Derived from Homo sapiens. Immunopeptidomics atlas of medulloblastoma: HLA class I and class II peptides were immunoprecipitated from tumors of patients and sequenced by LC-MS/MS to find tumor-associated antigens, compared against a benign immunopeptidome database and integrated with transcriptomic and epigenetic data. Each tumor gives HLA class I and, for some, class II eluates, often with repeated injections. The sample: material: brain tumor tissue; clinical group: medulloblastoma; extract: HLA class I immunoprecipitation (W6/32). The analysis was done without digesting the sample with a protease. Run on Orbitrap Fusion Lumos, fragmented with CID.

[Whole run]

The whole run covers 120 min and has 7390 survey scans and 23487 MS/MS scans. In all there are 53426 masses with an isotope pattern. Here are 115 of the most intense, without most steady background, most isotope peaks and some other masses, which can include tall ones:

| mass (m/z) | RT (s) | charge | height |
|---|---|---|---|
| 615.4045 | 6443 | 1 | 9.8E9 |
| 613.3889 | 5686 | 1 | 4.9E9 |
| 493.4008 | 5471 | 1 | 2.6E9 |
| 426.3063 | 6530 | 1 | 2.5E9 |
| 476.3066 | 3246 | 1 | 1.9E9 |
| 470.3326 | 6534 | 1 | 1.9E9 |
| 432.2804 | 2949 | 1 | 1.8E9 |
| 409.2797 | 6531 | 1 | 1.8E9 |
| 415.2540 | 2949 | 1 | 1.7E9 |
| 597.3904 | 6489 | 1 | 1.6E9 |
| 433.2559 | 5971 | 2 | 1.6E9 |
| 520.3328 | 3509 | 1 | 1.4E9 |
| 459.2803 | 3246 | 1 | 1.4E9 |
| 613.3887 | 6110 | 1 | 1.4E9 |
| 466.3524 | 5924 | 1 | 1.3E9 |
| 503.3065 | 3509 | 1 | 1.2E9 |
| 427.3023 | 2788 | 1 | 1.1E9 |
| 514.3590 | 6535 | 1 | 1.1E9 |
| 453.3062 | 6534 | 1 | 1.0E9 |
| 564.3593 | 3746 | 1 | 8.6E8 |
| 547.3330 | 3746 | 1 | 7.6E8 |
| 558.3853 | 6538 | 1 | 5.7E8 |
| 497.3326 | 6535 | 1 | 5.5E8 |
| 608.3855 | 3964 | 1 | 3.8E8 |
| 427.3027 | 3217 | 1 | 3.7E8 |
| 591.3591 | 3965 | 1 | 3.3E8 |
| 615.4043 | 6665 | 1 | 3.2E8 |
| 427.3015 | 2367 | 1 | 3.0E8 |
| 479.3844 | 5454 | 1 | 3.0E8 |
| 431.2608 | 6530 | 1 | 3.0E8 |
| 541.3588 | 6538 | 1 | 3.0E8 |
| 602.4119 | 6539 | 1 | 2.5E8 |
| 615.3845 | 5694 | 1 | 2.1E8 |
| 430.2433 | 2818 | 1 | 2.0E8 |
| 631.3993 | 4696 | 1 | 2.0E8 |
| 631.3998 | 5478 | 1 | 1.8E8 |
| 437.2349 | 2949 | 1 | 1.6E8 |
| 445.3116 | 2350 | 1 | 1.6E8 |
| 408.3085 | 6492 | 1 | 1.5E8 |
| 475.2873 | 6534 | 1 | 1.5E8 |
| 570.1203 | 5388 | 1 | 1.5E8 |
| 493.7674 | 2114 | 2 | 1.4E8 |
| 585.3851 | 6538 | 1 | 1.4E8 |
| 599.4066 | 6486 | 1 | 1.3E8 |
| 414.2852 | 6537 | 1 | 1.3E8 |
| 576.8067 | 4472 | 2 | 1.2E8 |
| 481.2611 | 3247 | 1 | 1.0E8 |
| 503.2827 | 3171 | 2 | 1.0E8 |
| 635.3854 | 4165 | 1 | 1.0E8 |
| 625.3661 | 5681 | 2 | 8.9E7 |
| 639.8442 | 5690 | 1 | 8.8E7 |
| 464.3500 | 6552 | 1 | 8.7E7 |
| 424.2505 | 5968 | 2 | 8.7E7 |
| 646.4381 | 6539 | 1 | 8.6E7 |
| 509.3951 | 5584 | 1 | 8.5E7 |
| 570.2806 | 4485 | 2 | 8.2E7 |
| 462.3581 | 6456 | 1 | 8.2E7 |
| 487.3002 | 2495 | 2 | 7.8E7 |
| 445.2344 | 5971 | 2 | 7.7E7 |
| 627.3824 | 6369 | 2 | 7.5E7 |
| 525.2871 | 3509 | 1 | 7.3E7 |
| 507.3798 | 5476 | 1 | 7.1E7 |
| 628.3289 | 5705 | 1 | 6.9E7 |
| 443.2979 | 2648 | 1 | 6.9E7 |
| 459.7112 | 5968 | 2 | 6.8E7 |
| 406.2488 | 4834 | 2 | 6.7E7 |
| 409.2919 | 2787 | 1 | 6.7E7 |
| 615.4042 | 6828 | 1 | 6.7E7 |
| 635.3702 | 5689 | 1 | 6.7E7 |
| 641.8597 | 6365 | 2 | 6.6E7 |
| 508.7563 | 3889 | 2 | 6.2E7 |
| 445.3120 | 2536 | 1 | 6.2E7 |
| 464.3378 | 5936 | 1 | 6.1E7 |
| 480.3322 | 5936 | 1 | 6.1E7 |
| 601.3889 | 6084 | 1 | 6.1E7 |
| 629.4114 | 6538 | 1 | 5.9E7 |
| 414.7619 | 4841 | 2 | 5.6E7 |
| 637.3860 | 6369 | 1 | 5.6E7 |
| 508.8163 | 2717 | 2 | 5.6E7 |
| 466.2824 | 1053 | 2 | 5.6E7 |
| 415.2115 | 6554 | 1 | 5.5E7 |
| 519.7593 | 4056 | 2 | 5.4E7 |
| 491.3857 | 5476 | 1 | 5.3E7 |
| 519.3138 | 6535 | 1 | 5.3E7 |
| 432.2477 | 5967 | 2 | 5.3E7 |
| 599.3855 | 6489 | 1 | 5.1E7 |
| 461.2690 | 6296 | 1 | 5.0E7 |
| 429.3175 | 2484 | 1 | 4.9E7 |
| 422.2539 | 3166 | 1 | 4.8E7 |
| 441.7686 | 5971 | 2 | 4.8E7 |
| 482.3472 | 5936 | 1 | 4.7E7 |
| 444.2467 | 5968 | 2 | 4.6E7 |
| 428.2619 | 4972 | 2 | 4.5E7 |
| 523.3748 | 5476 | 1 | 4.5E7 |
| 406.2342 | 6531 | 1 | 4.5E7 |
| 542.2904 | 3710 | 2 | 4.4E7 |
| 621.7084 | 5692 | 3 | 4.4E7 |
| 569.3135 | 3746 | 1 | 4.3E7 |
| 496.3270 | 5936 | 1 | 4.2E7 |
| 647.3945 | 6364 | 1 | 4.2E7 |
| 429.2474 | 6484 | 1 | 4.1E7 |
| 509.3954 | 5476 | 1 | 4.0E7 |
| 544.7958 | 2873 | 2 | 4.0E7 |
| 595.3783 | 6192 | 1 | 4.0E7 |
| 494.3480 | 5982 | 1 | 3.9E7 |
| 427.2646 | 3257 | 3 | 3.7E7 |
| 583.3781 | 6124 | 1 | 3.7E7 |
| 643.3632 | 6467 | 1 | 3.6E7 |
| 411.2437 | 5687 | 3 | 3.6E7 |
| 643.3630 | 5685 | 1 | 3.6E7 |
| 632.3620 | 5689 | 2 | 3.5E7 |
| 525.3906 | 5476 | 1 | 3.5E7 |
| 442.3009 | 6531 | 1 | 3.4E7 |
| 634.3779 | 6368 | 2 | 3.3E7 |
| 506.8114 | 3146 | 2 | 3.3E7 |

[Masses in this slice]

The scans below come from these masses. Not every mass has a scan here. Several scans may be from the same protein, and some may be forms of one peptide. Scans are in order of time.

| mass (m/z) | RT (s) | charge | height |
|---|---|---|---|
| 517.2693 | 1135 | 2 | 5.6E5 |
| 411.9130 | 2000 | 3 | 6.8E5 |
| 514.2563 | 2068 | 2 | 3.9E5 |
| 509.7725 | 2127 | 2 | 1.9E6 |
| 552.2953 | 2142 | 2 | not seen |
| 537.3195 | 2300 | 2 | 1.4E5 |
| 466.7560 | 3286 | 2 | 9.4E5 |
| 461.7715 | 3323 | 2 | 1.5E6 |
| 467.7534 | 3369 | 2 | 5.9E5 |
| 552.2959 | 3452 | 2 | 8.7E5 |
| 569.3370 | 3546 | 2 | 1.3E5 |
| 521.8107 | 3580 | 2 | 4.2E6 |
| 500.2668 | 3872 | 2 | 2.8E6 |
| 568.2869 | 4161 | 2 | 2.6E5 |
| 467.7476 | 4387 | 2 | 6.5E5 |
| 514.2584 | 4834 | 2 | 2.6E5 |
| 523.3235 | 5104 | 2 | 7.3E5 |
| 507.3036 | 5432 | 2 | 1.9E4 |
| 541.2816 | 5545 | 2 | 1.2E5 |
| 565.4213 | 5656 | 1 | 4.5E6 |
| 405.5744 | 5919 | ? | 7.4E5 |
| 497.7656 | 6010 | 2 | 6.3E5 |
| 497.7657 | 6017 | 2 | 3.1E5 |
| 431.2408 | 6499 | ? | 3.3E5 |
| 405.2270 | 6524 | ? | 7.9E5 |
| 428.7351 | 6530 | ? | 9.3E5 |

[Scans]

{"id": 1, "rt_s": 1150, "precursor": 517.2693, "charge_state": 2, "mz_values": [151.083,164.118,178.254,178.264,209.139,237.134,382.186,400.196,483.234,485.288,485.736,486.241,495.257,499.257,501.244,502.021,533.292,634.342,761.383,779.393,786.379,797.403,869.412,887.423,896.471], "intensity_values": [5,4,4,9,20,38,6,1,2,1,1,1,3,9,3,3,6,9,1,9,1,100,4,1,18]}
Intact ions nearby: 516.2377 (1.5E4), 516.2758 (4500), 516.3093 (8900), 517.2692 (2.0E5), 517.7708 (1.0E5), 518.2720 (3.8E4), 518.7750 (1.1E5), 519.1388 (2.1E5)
Leading candidate: HVYTPSTTK
Estimated probability: 99%
Assigned peaks: 209.139 [a2], 237.134 [b2], 382.186 [b3-H2O], 400.196 [b3], 483.234 [b4-H2O], 501.244 [b4], 533.292 [y5], 634.342 [y6], 779.393 [y7-H2O], 786.379 [b7], 797.403 [y7], 869.412 [b8-H2O], 887.423 [b8], 896.471 [y8]

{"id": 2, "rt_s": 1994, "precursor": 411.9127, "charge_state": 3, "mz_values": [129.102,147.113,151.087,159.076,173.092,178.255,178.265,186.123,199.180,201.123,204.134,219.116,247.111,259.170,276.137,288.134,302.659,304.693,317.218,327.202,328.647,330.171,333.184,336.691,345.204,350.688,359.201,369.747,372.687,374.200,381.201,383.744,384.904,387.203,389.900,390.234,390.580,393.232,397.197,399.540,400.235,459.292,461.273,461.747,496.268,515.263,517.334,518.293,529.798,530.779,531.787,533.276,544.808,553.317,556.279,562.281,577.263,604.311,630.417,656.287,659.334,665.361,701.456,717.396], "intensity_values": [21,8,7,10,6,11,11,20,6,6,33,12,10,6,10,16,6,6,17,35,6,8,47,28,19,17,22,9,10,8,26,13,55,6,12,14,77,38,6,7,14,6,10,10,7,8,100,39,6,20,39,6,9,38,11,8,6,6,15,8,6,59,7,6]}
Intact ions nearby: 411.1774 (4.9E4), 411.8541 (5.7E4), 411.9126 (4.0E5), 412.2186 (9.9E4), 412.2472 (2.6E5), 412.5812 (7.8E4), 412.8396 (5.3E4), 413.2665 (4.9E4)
Leading candidate: KM[Oxidation]KEALLSIGK
Estimated probability: 99%
Assigned peaks: 129.102 [y1-H2O], 147.113 [y1], 186.123 [y2-H2O], 204.134 [y2], 259.170 [y5^2+], 276.137 [b2], 302.659 [b5^2+], 317.218 [y3], 350.688 [b6-NH3^2+], 359.201 [b6^2+], 387.203 [b3-NH3], 390.580 [precursor-CH4SO^3+], 515.263 [b4-H2O], 517.334 [y5], 533.276 [b4], 544.808 [y10-NH3^2+], 553.317 [y10^2+], 604.311 [b5], 630.417 [y6], 701.456 [y7], 717.396 [b6]

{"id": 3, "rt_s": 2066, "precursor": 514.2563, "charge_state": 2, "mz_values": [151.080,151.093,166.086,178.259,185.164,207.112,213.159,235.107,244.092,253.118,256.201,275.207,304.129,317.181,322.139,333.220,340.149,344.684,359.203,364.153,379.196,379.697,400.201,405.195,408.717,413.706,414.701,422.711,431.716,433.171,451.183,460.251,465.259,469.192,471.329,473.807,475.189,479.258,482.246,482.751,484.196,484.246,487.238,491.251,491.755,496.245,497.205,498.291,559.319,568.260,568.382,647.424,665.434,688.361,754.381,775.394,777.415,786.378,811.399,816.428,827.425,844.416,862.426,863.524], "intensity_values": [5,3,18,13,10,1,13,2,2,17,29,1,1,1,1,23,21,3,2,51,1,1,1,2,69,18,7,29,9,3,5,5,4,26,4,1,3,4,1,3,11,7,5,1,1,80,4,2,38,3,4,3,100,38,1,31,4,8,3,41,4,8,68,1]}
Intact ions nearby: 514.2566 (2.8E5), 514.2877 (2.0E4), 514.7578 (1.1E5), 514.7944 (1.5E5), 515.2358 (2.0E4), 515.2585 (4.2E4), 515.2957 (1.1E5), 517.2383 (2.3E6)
Leading candidate: RTTTVESSF
Estimated probability: 99%
Assigned peaks: 166.086 [y1], 235.107 [y2-H2O], 253.118 [y2], 322.139 [y3-H2O], 340.149 [y3], 344.684 [b6^2+], 359.203 [b3], 379.196 [b7-H2O^2+], 422.711 [b8-H2O^2+], 431.716 [b8^2+], 451.183 [y4-H2O], 460.251 [b4], 469.192 [y4], 559.319 [b5], 568.260 [y5], 688.361 [b6], 775.394 [b7], 844.416 [b8-H2O], 862.426 [b8]

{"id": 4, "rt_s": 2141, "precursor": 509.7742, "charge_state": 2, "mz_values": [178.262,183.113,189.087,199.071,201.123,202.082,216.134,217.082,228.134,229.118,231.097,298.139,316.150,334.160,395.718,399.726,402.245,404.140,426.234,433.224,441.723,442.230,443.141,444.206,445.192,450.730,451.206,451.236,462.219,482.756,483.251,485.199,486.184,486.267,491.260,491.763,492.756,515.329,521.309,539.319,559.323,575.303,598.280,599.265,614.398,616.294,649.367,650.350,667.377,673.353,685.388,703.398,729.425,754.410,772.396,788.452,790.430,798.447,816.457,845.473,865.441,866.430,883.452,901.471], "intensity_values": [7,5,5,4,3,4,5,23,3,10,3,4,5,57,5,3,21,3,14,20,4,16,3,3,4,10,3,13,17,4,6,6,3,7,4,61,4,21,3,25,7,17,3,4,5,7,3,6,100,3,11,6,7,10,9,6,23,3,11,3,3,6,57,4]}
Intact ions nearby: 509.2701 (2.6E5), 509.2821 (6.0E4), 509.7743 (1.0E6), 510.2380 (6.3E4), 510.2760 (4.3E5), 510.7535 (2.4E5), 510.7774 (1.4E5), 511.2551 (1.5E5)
Leading candidate: EVSKLQSEV
Estimated probability: 99%
Assigned peaks: 189.087 [SE-CO internal], 199.071 [SE-H2O internal], 201.123 [a2], 216.134 [SK internal], 217.082 [SE internal], 229.118 [b2], 298.139 [b3-H2O], 316.150 [b3], 334.160 [y3], 395.718 [y7^2+], 426.234 [b4-H2O], 442.230 [b8-H2O^2+], 444.206 [y4-H2O], 445.192 [y4-NH3], 451.236 [b8^2+], 462.219 [y4], 539.319 [b5-H2O], 575.303 [y5], 667.377 [b6-H2O], 685.388 [b6], 703.398 [y6], 754.410 [b7-H2O], 790.430 [y7], 883.452 [b8-H2O]
Further peaks fit a co-eluting peptide: SNSDVIRQV/2 at m/z 509.27, with 202.082 [b2], 402.245 [y3], 404.140 [b4], 515.329 [y4], 614.398 [y5], 616.294 [b6], 729.425 [y6], 772.396 [b7], 816.457 [y7]

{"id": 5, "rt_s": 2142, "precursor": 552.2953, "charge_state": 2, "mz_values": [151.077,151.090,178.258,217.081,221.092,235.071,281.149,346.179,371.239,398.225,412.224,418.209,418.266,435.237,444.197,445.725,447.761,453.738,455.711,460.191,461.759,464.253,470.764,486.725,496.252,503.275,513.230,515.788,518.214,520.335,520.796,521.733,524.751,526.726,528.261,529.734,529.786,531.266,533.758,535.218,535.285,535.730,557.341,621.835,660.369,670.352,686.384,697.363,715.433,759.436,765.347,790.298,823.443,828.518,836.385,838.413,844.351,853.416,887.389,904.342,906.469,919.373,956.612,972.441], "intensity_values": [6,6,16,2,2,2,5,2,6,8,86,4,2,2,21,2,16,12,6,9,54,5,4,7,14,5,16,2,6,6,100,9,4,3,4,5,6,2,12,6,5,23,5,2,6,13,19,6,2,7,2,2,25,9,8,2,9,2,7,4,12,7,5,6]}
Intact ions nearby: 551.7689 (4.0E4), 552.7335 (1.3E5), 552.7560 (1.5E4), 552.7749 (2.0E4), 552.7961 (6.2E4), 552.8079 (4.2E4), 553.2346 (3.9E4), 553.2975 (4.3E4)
Leading candidate: RSTLVEHVY
Estimated probability: 95%
Assigned peaks: 281.149 [y2], 412.224 [b7^2+], 418.209 [y3], 461.759 [b8^2+], 557.341 [b5], 686.384 [b6], 823.443 [b7]

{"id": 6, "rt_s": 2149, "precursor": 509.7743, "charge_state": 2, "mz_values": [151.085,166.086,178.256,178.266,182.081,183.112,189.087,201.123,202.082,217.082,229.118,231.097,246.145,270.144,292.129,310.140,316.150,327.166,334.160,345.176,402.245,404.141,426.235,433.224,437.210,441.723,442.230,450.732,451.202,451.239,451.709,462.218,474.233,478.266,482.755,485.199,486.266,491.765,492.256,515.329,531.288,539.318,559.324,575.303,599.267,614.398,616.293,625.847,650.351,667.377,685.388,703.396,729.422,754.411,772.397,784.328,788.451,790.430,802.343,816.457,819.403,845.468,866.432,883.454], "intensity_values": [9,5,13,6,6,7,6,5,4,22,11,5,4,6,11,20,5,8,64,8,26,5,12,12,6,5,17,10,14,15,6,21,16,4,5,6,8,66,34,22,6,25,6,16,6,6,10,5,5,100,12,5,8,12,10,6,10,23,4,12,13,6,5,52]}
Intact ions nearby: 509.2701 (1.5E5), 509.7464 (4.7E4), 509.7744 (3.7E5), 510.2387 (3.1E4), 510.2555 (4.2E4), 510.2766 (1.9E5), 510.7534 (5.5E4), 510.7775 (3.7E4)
The same precursor as scan 4 and at about the same time. Shared peaks include scan 4's b3, b6, b8^2+, y3, y4, y5, y6 and y7.
Leading candidate: EVSKLQSEV
Estimated probability: 99%
Assigned peaks: 189.087 [SE-CO internal], 201.123 [a2], 217.082 [SE internal], 229.118 [b2], 316.150 [b3], 334.160 [y3], 426.235 [b4-H2O], 442.230 [b8-H2O^2+], 451.239 [b8^2+], 462.218 [y4], 539.318 [b5-H2O], 575.303 [y5], 667.377 [b6-H2O], 685.388 [b6], 703.396 [y6], 754.411 [b7-H2O], 790.430 [y7], 883.454 [b8-H2O]
Further peaks fit a co-eluting peptide: SNSDVIRQV/2 at m/z 509.27, with 202.082 [b2], 246.145 [y2], 402.245 [y3], 404.141 [b4], 515.329 [y4], 614.398 [y5], 616.293 [b6], 729.422 [y6], 772.397 [b7], 816.457 [y7]

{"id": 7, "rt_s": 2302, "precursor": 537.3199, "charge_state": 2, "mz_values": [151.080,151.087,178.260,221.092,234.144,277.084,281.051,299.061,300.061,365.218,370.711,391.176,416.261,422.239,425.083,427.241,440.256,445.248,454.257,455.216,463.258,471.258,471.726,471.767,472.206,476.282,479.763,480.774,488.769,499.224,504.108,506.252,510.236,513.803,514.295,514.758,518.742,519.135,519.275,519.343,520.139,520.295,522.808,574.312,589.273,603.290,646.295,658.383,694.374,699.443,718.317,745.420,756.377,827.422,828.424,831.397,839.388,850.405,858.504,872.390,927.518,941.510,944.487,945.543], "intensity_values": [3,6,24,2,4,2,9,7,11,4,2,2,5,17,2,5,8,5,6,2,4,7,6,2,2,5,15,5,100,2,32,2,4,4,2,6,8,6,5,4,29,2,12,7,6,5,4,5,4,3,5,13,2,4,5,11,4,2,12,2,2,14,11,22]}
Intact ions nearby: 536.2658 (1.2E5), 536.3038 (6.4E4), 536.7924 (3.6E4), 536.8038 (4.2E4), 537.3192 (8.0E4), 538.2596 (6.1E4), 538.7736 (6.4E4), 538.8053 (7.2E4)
Leading candidate: KSLSEIRQL
Estimated probability: 90%
Assigned peaks: 416.261 [y3], 463.258 [b8-NH3^2+], 471.767 [b8^2+], 658.383 [b6], 745.420 [y6], 858.504 [y7], 927.518 [y8-H2O], 945.543 [y8]

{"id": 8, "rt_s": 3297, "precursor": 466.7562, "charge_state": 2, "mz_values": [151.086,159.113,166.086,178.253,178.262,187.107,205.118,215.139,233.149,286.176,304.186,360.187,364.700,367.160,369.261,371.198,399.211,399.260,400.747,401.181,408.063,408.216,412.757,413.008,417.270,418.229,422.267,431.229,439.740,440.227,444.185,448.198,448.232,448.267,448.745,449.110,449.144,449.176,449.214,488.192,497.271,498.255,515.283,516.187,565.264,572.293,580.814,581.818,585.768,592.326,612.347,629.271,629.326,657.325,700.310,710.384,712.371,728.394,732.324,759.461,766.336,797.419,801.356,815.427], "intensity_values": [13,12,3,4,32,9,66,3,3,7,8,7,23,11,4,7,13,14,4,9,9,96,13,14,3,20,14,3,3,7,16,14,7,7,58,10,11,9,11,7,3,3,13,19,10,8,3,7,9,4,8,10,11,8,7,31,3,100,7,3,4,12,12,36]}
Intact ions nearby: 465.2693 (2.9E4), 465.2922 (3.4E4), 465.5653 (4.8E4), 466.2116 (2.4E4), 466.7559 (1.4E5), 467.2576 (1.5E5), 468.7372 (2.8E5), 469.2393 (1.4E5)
Leading candidate: QVSSINVSV
Estimated probability: 99%
Assigned peaks: 187.107 [y2-H2O], 205.118 [y2], 286.176 [y3-H2O], 304.186 [y3], 418.229 [y4], 497.271 [b5-H2O], 498.255 [b5-NH3], 515.283 [b5], 629.326 [b6], 710.384 [b7-H2O], 728.394 [b7], 797.419 [b8-H2O], 815.427 [b8]

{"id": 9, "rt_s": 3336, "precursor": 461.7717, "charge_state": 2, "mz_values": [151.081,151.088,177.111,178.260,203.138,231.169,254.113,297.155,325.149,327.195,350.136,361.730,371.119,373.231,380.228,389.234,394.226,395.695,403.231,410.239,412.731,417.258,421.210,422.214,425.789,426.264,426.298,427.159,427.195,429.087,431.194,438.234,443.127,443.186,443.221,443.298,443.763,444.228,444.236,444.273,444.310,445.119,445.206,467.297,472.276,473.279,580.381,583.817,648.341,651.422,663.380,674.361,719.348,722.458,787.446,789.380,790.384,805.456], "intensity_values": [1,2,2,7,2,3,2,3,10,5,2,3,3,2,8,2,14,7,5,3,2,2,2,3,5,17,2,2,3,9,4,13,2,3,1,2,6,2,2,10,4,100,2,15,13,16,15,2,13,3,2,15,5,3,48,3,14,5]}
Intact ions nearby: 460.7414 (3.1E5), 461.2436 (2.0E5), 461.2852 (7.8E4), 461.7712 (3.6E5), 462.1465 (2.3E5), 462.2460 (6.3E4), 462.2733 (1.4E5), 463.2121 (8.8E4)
Leading candidate: EAAAIHVLV
Estimated probability: 99%
Assigned peaks: 231.169 [y2], 254.113 [b3-H2O], 297.155 [b6^2+], 325.149 [b4-H2O], 361.730 [y7^2+], 394.226 [b8-H2O^2+], 403.231 [b8^2+], 438.234 [b5-H2O], 467.297 [y4], 580.381 [y5], 651.422 [y6], 674.361 [b7-H2O], 722.458 [y7], 787.446 [b8-H2O], 805.456 [b8]

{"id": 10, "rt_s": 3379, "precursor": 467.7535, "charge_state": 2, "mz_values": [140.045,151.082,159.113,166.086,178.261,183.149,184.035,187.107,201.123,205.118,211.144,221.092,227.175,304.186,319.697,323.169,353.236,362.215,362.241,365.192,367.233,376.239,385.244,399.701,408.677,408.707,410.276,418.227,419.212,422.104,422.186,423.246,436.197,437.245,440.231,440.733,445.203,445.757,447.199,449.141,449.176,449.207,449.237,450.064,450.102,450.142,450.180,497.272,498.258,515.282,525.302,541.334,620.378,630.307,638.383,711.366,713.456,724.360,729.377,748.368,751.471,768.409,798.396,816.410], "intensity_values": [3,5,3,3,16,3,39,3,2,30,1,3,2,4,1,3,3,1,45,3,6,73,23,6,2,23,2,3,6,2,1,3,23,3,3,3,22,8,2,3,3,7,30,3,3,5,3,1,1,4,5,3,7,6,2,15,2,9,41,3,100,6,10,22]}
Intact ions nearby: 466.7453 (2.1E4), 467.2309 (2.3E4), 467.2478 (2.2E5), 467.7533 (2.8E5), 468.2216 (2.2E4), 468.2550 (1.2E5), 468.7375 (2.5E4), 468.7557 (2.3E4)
Leading candidate: PLPEHGVSV
Estimated probability: 25%
Assigned peaks: 183.149 [a2], 187.107 [y2-H2O], 205.118 [y2], 211.144 [b2], 304.186 [y3], 724.360 [y7]

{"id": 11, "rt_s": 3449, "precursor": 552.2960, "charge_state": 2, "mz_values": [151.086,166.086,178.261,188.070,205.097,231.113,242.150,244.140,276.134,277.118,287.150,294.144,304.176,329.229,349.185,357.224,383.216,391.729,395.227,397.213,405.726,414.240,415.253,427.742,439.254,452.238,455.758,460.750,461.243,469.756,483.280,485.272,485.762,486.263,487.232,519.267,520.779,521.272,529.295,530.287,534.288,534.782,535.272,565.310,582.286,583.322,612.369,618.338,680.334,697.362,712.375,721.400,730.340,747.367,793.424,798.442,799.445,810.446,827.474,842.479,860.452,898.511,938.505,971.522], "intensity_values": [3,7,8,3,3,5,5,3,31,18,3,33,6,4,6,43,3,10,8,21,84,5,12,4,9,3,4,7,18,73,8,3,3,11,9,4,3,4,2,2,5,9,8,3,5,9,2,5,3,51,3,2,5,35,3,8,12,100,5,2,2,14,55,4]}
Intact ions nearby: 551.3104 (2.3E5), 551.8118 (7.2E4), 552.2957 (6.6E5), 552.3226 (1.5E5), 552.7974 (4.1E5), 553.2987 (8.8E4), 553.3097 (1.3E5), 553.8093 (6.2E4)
Leading candidate: RSLPENIQF
Estimated probability: 99%
Assigned peaks: 166.086 [y1], 242.150 [IQ internal], 244.140 [b2], 276.134 [y2-H2O], 277.118 [y2-NH3], 294.144 [y2], 329.229 [a3], 349.185 [b6^2+], 357.224 [b3], 397.213 [b7-NH3^2+], 405.726 [b7^2+], 460.750 [b8-H2O^2+], 461.243 [b8-NH3^2+], 469.756 [b8^2+], 521.272 [y4], 565.310 [b5-H2O], 582.286 [PENIQ internal], 583.322 [b5], 680.334 [b6-NH3], 697.362 [b6], 730.340 [y6-NH3], 747.367 [y6], 793.424 [b7-NH3], 810.446 [b7], 860.452 [y7], 938.505 [b8]

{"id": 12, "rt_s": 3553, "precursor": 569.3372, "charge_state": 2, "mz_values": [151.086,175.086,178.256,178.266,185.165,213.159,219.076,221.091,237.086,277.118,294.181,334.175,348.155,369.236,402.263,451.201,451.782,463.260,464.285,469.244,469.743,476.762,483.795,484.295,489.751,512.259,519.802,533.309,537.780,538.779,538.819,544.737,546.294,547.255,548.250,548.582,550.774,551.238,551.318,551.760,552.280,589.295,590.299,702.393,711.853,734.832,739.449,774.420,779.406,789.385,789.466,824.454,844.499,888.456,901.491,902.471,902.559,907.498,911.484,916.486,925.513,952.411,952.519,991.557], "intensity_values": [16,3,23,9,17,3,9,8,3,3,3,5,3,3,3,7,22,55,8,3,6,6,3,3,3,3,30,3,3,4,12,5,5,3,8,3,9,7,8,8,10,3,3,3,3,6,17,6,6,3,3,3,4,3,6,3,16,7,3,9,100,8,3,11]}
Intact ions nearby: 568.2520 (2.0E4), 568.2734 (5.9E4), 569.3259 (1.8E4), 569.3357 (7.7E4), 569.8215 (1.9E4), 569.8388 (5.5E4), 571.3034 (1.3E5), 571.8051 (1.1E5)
Leading candidate: VIGEFKGLFK
Estimated probability: 99%
Assigned peaks: 185.165 [a2], 213.159 [b2], 277.118 [EF internal], 294.181 [y2], 463.260 [y8^2+], 464.285 [y4], 519.802 [y9^2+], 546.294 [b5], 739.449 [y6], 844.499 [b8], 907.498 [y8-H2O], 925.513 [y8], 991.557 [b9]

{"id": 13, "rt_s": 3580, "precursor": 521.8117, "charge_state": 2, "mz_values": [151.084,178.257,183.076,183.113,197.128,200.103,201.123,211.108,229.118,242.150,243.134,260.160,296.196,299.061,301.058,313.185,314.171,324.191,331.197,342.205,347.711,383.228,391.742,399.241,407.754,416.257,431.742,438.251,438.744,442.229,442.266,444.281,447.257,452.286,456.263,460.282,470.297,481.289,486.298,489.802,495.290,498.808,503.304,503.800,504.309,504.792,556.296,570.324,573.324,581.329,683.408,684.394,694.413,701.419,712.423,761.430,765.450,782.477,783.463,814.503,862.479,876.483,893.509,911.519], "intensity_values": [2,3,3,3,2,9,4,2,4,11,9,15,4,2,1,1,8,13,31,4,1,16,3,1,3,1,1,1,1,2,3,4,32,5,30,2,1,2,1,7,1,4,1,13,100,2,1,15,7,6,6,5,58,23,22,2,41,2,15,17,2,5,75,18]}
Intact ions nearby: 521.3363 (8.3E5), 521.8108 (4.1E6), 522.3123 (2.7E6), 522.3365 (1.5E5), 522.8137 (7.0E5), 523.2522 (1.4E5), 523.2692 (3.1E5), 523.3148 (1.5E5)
Leading candidate: EVIKELAQI
Estimated probability: 99%
Assigned peaks: 200.103 [AQ internal], 201.123 [a2], 211.108 [b2-H2O], 229.118 [b2], 242.150 [y2-H2O], 243.134 [y2-NH3], 260.160 [y2], 313.185 [y3-H2O], 314.171 [y3-NH3], 324.191 [b3-H2O], 331.197 [y3], 342.205 [b3], 347.711 [b6-H2O^2+], 383.228 [b7-H2O^2+], 399.241 [y7-NH3^2+], 407.754 [y7^2+], 442.229 [ELAQ internal], 442.266 [KELA internal], 444.281 [y4], 447.257 [b8-H2O^2+], 452.286 [b4-H2O], 456.263 [b8^2+], 470.297 [b4], 556.296 [y5-NH3], 573.324 [y5], 581.329 [b5-H2O], 683.408 [y6-H2O], 684.394 [y6-NH3], 694.413 [b6-H2O], 701.419 [y6], 712.423 [b6], 765.450 [b7-H2O], 783.463 [b7], 814.503 [y7], 893.509 [b8-H2O], 911.519 [b8]

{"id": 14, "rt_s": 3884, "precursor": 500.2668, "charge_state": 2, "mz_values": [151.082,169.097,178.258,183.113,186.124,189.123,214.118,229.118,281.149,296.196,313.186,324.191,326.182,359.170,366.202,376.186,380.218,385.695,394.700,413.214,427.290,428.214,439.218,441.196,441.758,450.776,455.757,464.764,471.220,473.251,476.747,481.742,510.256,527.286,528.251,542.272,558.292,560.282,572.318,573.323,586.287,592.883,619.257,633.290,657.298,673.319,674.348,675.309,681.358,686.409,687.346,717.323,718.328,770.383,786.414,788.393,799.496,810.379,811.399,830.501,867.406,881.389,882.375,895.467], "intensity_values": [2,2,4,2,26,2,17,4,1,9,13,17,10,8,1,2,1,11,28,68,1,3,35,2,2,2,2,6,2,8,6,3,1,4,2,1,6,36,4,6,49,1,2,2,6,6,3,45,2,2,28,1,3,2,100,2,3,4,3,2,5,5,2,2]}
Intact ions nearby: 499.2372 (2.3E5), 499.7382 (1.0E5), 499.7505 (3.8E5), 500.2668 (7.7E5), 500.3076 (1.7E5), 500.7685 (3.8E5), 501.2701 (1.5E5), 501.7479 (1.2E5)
Leading candidate: NVVDVFHAV
Estimated probability: 99%
Assigned peaks: 186.124 [a2], 189.123 [y2], 214.118 [b2], 313.186 [b3], 326.182 [y3], 428.214 [b4], 473.251 [y4], 510.256 [b5-NH3], 527.286 [b5], 572.318 [y5], 674.348 [b6], 687.346 [y6], 786.414 [y7]
Further peaks fit a co-eluting peptide: DAANVM[Oxidation]VYV/2 at m/z 499.24, with 281.149 [y2], 380.218 [y3], 471.220 [b5], 717.323 [b7], 811.399 [y7]

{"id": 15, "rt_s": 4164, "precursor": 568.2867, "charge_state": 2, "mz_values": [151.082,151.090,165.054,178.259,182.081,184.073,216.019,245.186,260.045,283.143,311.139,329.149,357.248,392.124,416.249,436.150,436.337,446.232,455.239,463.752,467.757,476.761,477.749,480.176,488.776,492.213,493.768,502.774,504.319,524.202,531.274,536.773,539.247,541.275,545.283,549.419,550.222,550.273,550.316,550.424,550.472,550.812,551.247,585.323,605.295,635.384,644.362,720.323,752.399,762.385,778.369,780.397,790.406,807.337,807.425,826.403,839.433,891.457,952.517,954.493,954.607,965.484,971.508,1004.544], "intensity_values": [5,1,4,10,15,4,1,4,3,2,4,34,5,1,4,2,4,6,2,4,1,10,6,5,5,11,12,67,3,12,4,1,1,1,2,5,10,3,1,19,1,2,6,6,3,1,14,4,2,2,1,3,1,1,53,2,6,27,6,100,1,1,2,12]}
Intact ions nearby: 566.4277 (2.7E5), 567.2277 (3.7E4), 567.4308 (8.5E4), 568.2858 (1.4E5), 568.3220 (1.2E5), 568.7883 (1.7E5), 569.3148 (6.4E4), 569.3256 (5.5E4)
Leading candidate: KSSIDLYFY
Estimated probability: 99%
Assigned peaks: 182.081 [y1], 311.139 [y2-H2O], 329.149 [y2], 416.249 [b4], 477.749 [b8^2+], 492.213 [y3], 531.274 [b5], 539.247 [DLYF internal], 605.295 [y4], 644.362 [b6], 720.323 [y5], 807.425 [b7], 954.493 [b8]

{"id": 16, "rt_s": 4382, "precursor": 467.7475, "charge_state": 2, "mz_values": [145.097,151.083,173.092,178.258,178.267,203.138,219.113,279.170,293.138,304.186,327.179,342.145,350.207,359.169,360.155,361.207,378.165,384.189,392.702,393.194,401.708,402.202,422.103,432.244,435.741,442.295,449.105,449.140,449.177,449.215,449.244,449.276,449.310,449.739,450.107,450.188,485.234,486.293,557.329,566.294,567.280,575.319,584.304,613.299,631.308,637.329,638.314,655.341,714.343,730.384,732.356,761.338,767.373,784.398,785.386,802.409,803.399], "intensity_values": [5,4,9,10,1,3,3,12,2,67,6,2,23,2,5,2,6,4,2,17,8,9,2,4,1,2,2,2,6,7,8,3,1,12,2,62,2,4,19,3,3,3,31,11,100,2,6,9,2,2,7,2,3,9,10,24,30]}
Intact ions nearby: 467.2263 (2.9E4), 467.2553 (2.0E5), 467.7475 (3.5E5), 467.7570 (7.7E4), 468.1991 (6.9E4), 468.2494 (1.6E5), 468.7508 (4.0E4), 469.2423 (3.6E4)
Leading candidate: ETFPGVTAL
Estimated probability: 99%
Assigned peaks: 145.097 [TA-CO internal], 173.092 [TA internal], 203.138 [y2], 304.186 [y3], 360.155 [b3-H2O], 378.165 [b3], 557.329 [y6], 613.299 [b6-H2O], 631.308 [b6], 714.343 [b7-H2O], 732.356 [b7], 785.386 [b8-H2O], 803.399 [b8]
Further peaks fit a co-eluting peptide: EVANAVAFI/2 at m/z 467.26, with 279.170 [y2], 350.207 [y3], 449.276 [y4], 485.234 [b5], 584.304 [b6], 655.341 [b7], 802.409 [b8]

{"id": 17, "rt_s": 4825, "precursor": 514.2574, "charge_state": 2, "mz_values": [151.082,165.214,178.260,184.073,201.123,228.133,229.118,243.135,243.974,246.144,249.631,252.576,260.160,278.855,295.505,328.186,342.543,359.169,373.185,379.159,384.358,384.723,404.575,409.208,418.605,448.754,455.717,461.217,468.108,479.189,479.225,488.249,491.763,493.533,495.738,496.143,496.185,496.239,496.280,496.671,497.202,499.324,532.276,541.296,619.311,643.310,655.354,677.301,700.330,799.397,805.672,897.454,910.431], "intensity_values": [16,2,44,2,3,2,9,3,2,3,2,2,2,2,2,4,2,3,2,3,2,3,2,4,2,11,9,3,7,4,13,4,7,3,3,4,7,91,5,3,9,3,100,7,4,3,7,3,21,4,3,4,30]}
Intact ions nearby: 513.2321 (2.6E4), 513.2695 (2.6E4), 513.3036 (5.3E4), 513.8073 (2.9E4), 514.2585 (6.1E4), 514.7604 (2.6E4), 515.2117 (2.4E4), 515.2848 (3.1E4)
Leading candidate: DLVGFSYQV
Estimated probability: 99%
Assigned peaks: 201.123 [a2], 228.133 [y2-H2O], 229.118 [b2], 246.144 [y2], 328.186 [b3], 379.159 [SYQ internal], 409.208 [y3], 496.239 [y4], 532.276 [b5], 619.311 [b6], 643.310 [y5], 700.330 [y6], 799.397 [y7], 910.431 [b8]

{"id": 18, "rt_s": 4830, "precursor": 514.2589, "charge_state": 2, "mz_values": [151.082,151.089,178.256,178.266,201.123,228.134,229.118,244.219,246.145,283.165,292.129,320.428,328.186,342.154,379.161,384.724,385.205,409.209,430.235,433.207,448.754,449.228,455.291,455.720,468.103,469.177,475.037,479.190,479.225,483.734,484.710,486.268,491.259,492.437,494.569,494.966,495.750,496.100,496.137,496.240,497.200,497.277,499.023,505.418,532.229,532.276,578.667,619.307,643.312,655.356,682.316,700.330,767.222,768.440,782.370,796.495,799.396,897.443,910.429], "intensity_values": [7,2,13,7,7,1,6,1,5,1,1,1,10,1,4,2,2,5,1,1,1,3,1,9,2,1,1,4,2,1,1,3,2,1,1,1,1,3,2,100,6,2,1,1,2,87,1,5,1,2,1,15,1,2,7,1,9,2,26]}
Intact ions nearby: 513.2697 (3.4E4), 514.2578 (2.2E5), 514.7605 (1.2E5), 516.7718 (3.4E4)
The same precursor as scan 17 and at about the same time. The peaks in common include scan 17's b6, b8, y2, y3, y4, y5, y6 and y7.
Leading candidate: DLVGFSYQV
Estimated probability: 99%
Assigned peaks: 201.123 [a2], 228.134 [y2-H2O], 229.118 [b2], 246.145 [y2], 292.129 [YQ internal], 328.186 [b3], 379.161 [SYQ internal], 385.205 [b4], 409.209 [y3], 496.240 [y4], 532.276 [b5], 619.307 [b6], 643.312 [y5], 682.316 [y6-H2O], 700.330 [y6], 782.370 [b7], 799.396 [y7], 910.429 [b8]

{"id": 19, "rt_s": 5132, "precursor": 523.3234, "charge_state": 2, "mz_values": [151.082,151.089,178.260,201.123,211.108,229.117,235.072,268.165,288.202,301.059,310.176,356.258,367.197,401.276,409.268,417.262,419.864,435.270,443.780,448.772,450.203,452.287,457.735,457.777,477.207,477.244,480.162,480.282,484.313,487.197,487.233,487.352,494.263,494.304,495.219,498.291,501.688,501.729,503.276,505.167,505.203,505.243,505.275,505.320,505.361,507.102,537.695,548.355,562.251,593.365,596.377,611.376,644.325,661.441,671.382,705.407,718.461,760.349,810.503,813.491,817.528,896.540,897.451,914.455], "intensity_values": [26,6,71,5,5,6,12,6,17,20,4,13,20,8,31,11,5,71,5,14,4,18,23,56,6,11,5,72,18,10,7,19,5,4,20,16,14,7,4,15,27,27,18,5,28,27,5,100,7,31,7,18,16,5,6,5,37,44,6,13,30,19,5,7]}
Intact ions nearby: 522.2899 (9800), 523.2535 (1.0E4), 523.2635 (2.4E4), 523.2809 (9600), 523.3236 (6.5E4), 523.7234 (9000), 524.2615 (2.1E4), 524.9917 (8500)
Leading candidate: EVVGLIFRL
Estimated probability: 99%
Assigned peaks: 201.123 [a2], 211.108 [b2-H2O], 229.117 [b2], 288.202 [y2], 310.176 [b3-H2O], 367.197 [b4-H2O], 409.268 [y7^2+], 417.262 [y3-H2O], 435.270 [y3], 448.772 [b8-H2O^2+], 457.777 [b8^2+], 480.282 [b5-H2O], 498.291 [b5], 548.355 [y4], 593.365 [b6-H2O], 611.376 [b6], 661.441 [y5], 718.461 [y6], 817.528 [y7], 896.540 [b8-H2O]

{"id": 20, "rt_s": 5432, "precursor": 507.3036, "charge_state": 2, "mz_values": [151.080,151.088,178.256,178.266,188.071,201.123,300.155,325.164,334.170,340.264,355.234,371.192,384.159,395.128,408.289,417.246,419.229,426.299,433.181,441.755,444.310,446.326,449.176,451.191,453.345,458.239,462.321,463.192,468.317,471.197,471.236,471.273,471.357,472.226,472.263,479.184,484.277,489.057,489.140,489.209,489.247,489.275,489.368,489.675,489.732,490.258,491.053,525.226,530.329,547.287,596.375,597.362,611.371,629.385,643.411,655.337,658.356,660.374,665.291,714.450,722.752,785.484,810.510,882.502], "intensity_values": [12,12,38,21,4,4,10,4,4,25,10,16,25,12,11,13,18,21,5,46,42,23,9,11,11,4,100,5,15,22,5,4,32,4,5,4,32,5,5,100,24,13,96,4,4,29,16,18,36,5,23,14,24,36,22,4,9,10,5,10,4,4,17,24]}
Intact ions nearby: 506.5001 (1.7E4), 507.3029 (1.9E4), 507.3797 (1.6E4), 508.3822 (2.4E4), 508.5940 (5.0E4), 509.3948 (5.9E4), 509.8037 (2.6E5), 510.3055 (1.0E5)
Leading candidate: AVEALERLI
Estimated probability: 55%
Other candidates: DLAIAIERL, 5%
Another sequence also explains some of the peaks.
Assigned peaks for the first candidate: 300.155 [b3], 371.192 [b4], 441.755 [b8^2+], 484.277 [b5], 530.329 [y4], 643.411 [y5], 714.450 [y6], 882.502 [b8]

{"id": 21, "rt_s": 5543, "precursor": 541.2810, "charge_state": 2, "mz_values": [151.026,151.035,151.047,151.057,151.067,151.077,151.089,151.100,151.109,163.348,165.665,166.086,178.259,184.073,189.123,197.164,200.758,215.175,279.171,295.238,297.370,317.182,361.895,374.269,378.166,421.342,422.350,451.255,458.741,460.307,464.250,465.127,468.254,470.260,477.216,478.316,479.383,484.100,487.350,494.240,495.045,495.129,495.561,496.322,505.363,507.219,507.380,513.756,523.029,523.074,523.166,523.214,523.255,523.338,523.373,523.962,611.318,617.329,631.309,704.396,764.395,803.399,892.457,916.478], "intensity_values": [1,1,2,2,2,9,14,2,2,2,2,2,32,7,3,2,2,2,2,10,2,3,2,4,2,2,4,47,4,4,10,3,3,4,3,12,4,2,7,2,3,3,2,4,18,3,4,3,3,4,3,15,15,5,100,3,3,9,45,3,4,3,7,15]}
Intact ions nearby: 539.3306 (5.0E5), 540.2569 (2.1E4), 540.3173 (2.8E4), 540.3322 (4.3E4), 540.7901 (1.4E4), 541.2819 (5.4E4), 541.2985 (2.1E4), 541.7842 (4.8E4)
Relative to scan 16, this peptide measures about 147.07 Da heavier. Recurring here: scan 16's b3, b6 and b8. Moved by the same mass: that scan's y3 to 451.255 (y4 here), y6 to 704.396 (y7 here).
Leading candidate: ETFPGVTALF
Estimated probability: 80%
Assigned peaks: 166.086 [y1], 279.171 [y2], 378.166 [b3], 451.255 [y4], 631.309 [b6], 704.396 [y7], 803.399 [b8], 916.478 [b9]
Further peaks fit a co-eluting peptide: EIVQFFQGL/2 at m/z 540.79, with 189.123 [y2], 317.182 [y3], 464.250 [y4], 470.260 [b4], 611.318 [y5], 617.329 [b5], 764.395 [b6], 892.457 [b7]

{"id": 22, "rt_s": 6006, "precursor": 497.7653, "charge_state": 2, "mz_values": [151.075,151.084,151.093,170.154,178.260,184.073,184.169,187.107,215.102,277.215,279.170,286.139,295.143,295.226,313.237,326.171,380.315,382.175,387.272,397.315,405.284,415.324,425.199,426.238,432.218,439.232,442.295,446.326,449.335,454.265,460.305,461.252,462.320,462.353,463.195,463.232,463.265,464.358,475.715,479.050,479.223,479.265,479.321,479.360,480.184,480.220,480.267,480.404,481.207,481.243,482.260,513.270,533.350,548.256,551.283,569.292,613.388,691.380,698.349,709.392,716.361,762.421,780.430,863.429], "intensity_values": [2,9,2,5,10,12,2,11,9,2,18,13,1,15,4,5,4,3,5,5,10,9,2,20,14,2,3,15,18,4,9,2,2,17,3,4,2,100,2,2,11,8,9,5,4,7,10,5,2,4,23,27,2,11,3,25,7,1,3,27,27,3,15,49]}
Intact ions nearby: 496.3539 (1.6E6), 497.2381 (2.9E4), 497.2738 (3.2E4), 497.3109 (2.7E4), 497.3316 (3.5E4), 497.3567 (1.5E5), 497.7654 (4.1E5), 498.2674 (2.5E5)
Leading candidate: DVAPVSFFL
Estimated probability: 99%
Assigned peaks: 187.107 [a2], 215.102 [b2], 279.170 [y2], 286.139 [b3], 295.143 [FF internal], 382.175 [SFF internal], 426.238 [y3], 454.265 [a5], 481.243 [VSFF internal], 482.260 [b5], 513.270 [y4], 551.283 [b6-H2O], 569.292 [b6], 691.380 [y6-H2O], 698.349 [b7-H2O], 709.392 [y6], 716.361 [b7], 762.421 [y7-H2O], 780.430 [y7], 863.429 [b8]

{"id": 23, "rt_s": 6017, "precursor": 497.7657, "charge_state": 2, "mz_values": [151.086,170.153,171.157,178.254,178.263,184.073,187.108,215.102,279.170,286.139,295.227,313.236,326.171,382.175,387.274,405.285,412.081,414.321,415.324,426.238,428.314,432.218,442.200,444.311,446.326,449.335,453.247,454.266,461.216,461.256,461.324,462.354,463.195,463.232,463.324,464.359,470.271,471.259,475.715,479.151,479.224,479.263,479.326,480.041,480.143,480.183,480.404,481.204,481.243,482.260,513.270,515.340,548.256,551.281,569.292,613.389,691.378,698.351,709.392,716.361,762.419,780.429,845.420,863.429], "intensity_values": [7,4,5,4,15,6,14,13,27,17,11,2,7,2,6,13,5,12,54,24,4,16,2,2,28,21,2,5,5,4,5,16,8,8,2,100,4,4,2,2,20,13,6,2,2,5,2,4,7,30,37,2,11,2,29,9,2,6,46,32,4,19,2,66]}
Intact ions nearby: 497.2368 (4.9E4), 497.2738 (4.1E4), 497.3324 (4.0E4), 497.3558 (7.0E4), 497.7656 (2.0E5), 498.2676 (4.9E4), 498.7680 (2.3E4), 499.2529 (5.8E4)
Same precursor as scan 22 and at about the same time. Recurring here: that scan's b6, b7, b8, y2, y3, y4, y6 and y7.
Leading candidate: DVAPVSFFL
Estimated probability: 99%
Assigned peaks: 187.108 [a2], 215.102 [b2], 279.170 [y2], 286.139 [b3], 382.175 [SFF internal], 426.238 [y3], 454.266 [a5], 481.243 [VSFF internal], 482.260 [b5], 513.270 [y4], 551.281 [b6-H2O], 569.292 [b6], 691.378 [y6-H2O], 698.351 [b7-H2O], 709.392 [y6], 716.361 [b7], 762.419 [y7-H2O], 780.429 [y7], 845.420 [b8-H2O], 863.429 [b8]

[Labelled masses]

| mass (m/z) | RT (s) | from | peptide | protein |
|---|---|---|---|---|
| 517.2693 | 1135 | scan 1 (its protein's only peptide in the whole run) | HVYTPSTTK | ANKRA2 (rests on one peptide) |
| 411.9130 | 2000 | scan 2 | KM[Oxidation]KEALLSIGK | FAM136A |
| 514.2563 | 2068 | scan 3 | RTTTVESSF | SMTN |
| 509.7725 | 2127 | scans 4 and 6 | EVSKLQSEV | UACA |
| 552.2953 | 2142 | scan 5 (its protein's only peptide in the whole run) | RSTLVEHVY | ZNF764 (rests on one peptide) |
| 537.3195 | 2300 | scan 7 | KSLSEIRQL | UACA |
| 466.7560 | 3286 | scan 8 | QVSSINVSV | PDGFRB |
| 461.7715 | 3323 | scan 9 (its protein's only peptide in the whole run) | EAAAIHVLV | FPGS (rests on one peptide) |
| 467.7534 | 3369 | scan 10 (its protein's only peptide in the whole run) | PLPEHGVSV (only a guess) | MCEE, if the peptide is right (rests on one peptide) |
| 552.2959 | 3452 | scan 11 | RSLPENIQF | APPBP2 |
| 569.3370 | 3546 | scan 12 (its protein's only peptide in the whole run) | VIGEFKGLFK | DYSF (rests on one peptide) |
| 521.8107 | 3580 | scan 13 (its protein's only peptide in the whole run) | EVIKELAQI | PPM1G (rests on one peptide) |
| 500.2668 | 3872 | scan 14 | NVVDVFHAV | PTPRK |
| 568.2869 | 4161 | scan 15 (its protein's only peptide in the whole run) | KSSIDLYFY | COPZ1 (rests on one peptide) |
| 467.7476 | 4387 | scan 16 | ETFPGVTAL | MR1 |
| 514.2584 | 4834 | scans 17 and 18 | DLVGFSYQV | PDGFRB |
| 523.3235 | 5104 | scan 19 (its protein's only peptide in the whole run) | EVVGLIFRL | ATAD1 (rests on one peptide) |
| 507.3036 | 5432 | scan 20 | AVEALERLI (uncertain) | - |
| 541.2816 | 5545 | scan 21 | ETFPGVTALF (uncertain) | MR1, if the peptide is right |
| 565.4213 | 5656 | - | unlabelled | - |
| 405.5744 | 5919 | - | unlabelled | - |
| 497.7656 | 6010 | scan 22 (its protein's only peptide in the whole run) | DVAPVSFFL | APOL1 (rests on one peptide) |
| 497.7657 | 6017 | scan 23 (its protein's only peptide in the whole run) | DVAPVSFFL | APOL1 (rests on one peptide) |
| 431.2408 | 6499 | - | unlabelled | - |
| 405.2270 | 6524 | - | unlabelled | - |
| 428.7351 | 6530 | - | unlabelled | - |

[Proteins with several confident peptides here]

- Scans 4, 6 and 7: 2 peptides of Uveal autoantigen with coiled-coil domains and ankyrin repeats (UACA, Q9BZF9). These scans cover residues 659-667 and 1200-1208 of its 1416 residues.
- Scans 8, 17 and 18: 2 peptides of Platelet-derived growth factor receptor beta (PDGFRB, P09619). These scans cover residues 210-218 and 802-810 of its 1106 residues.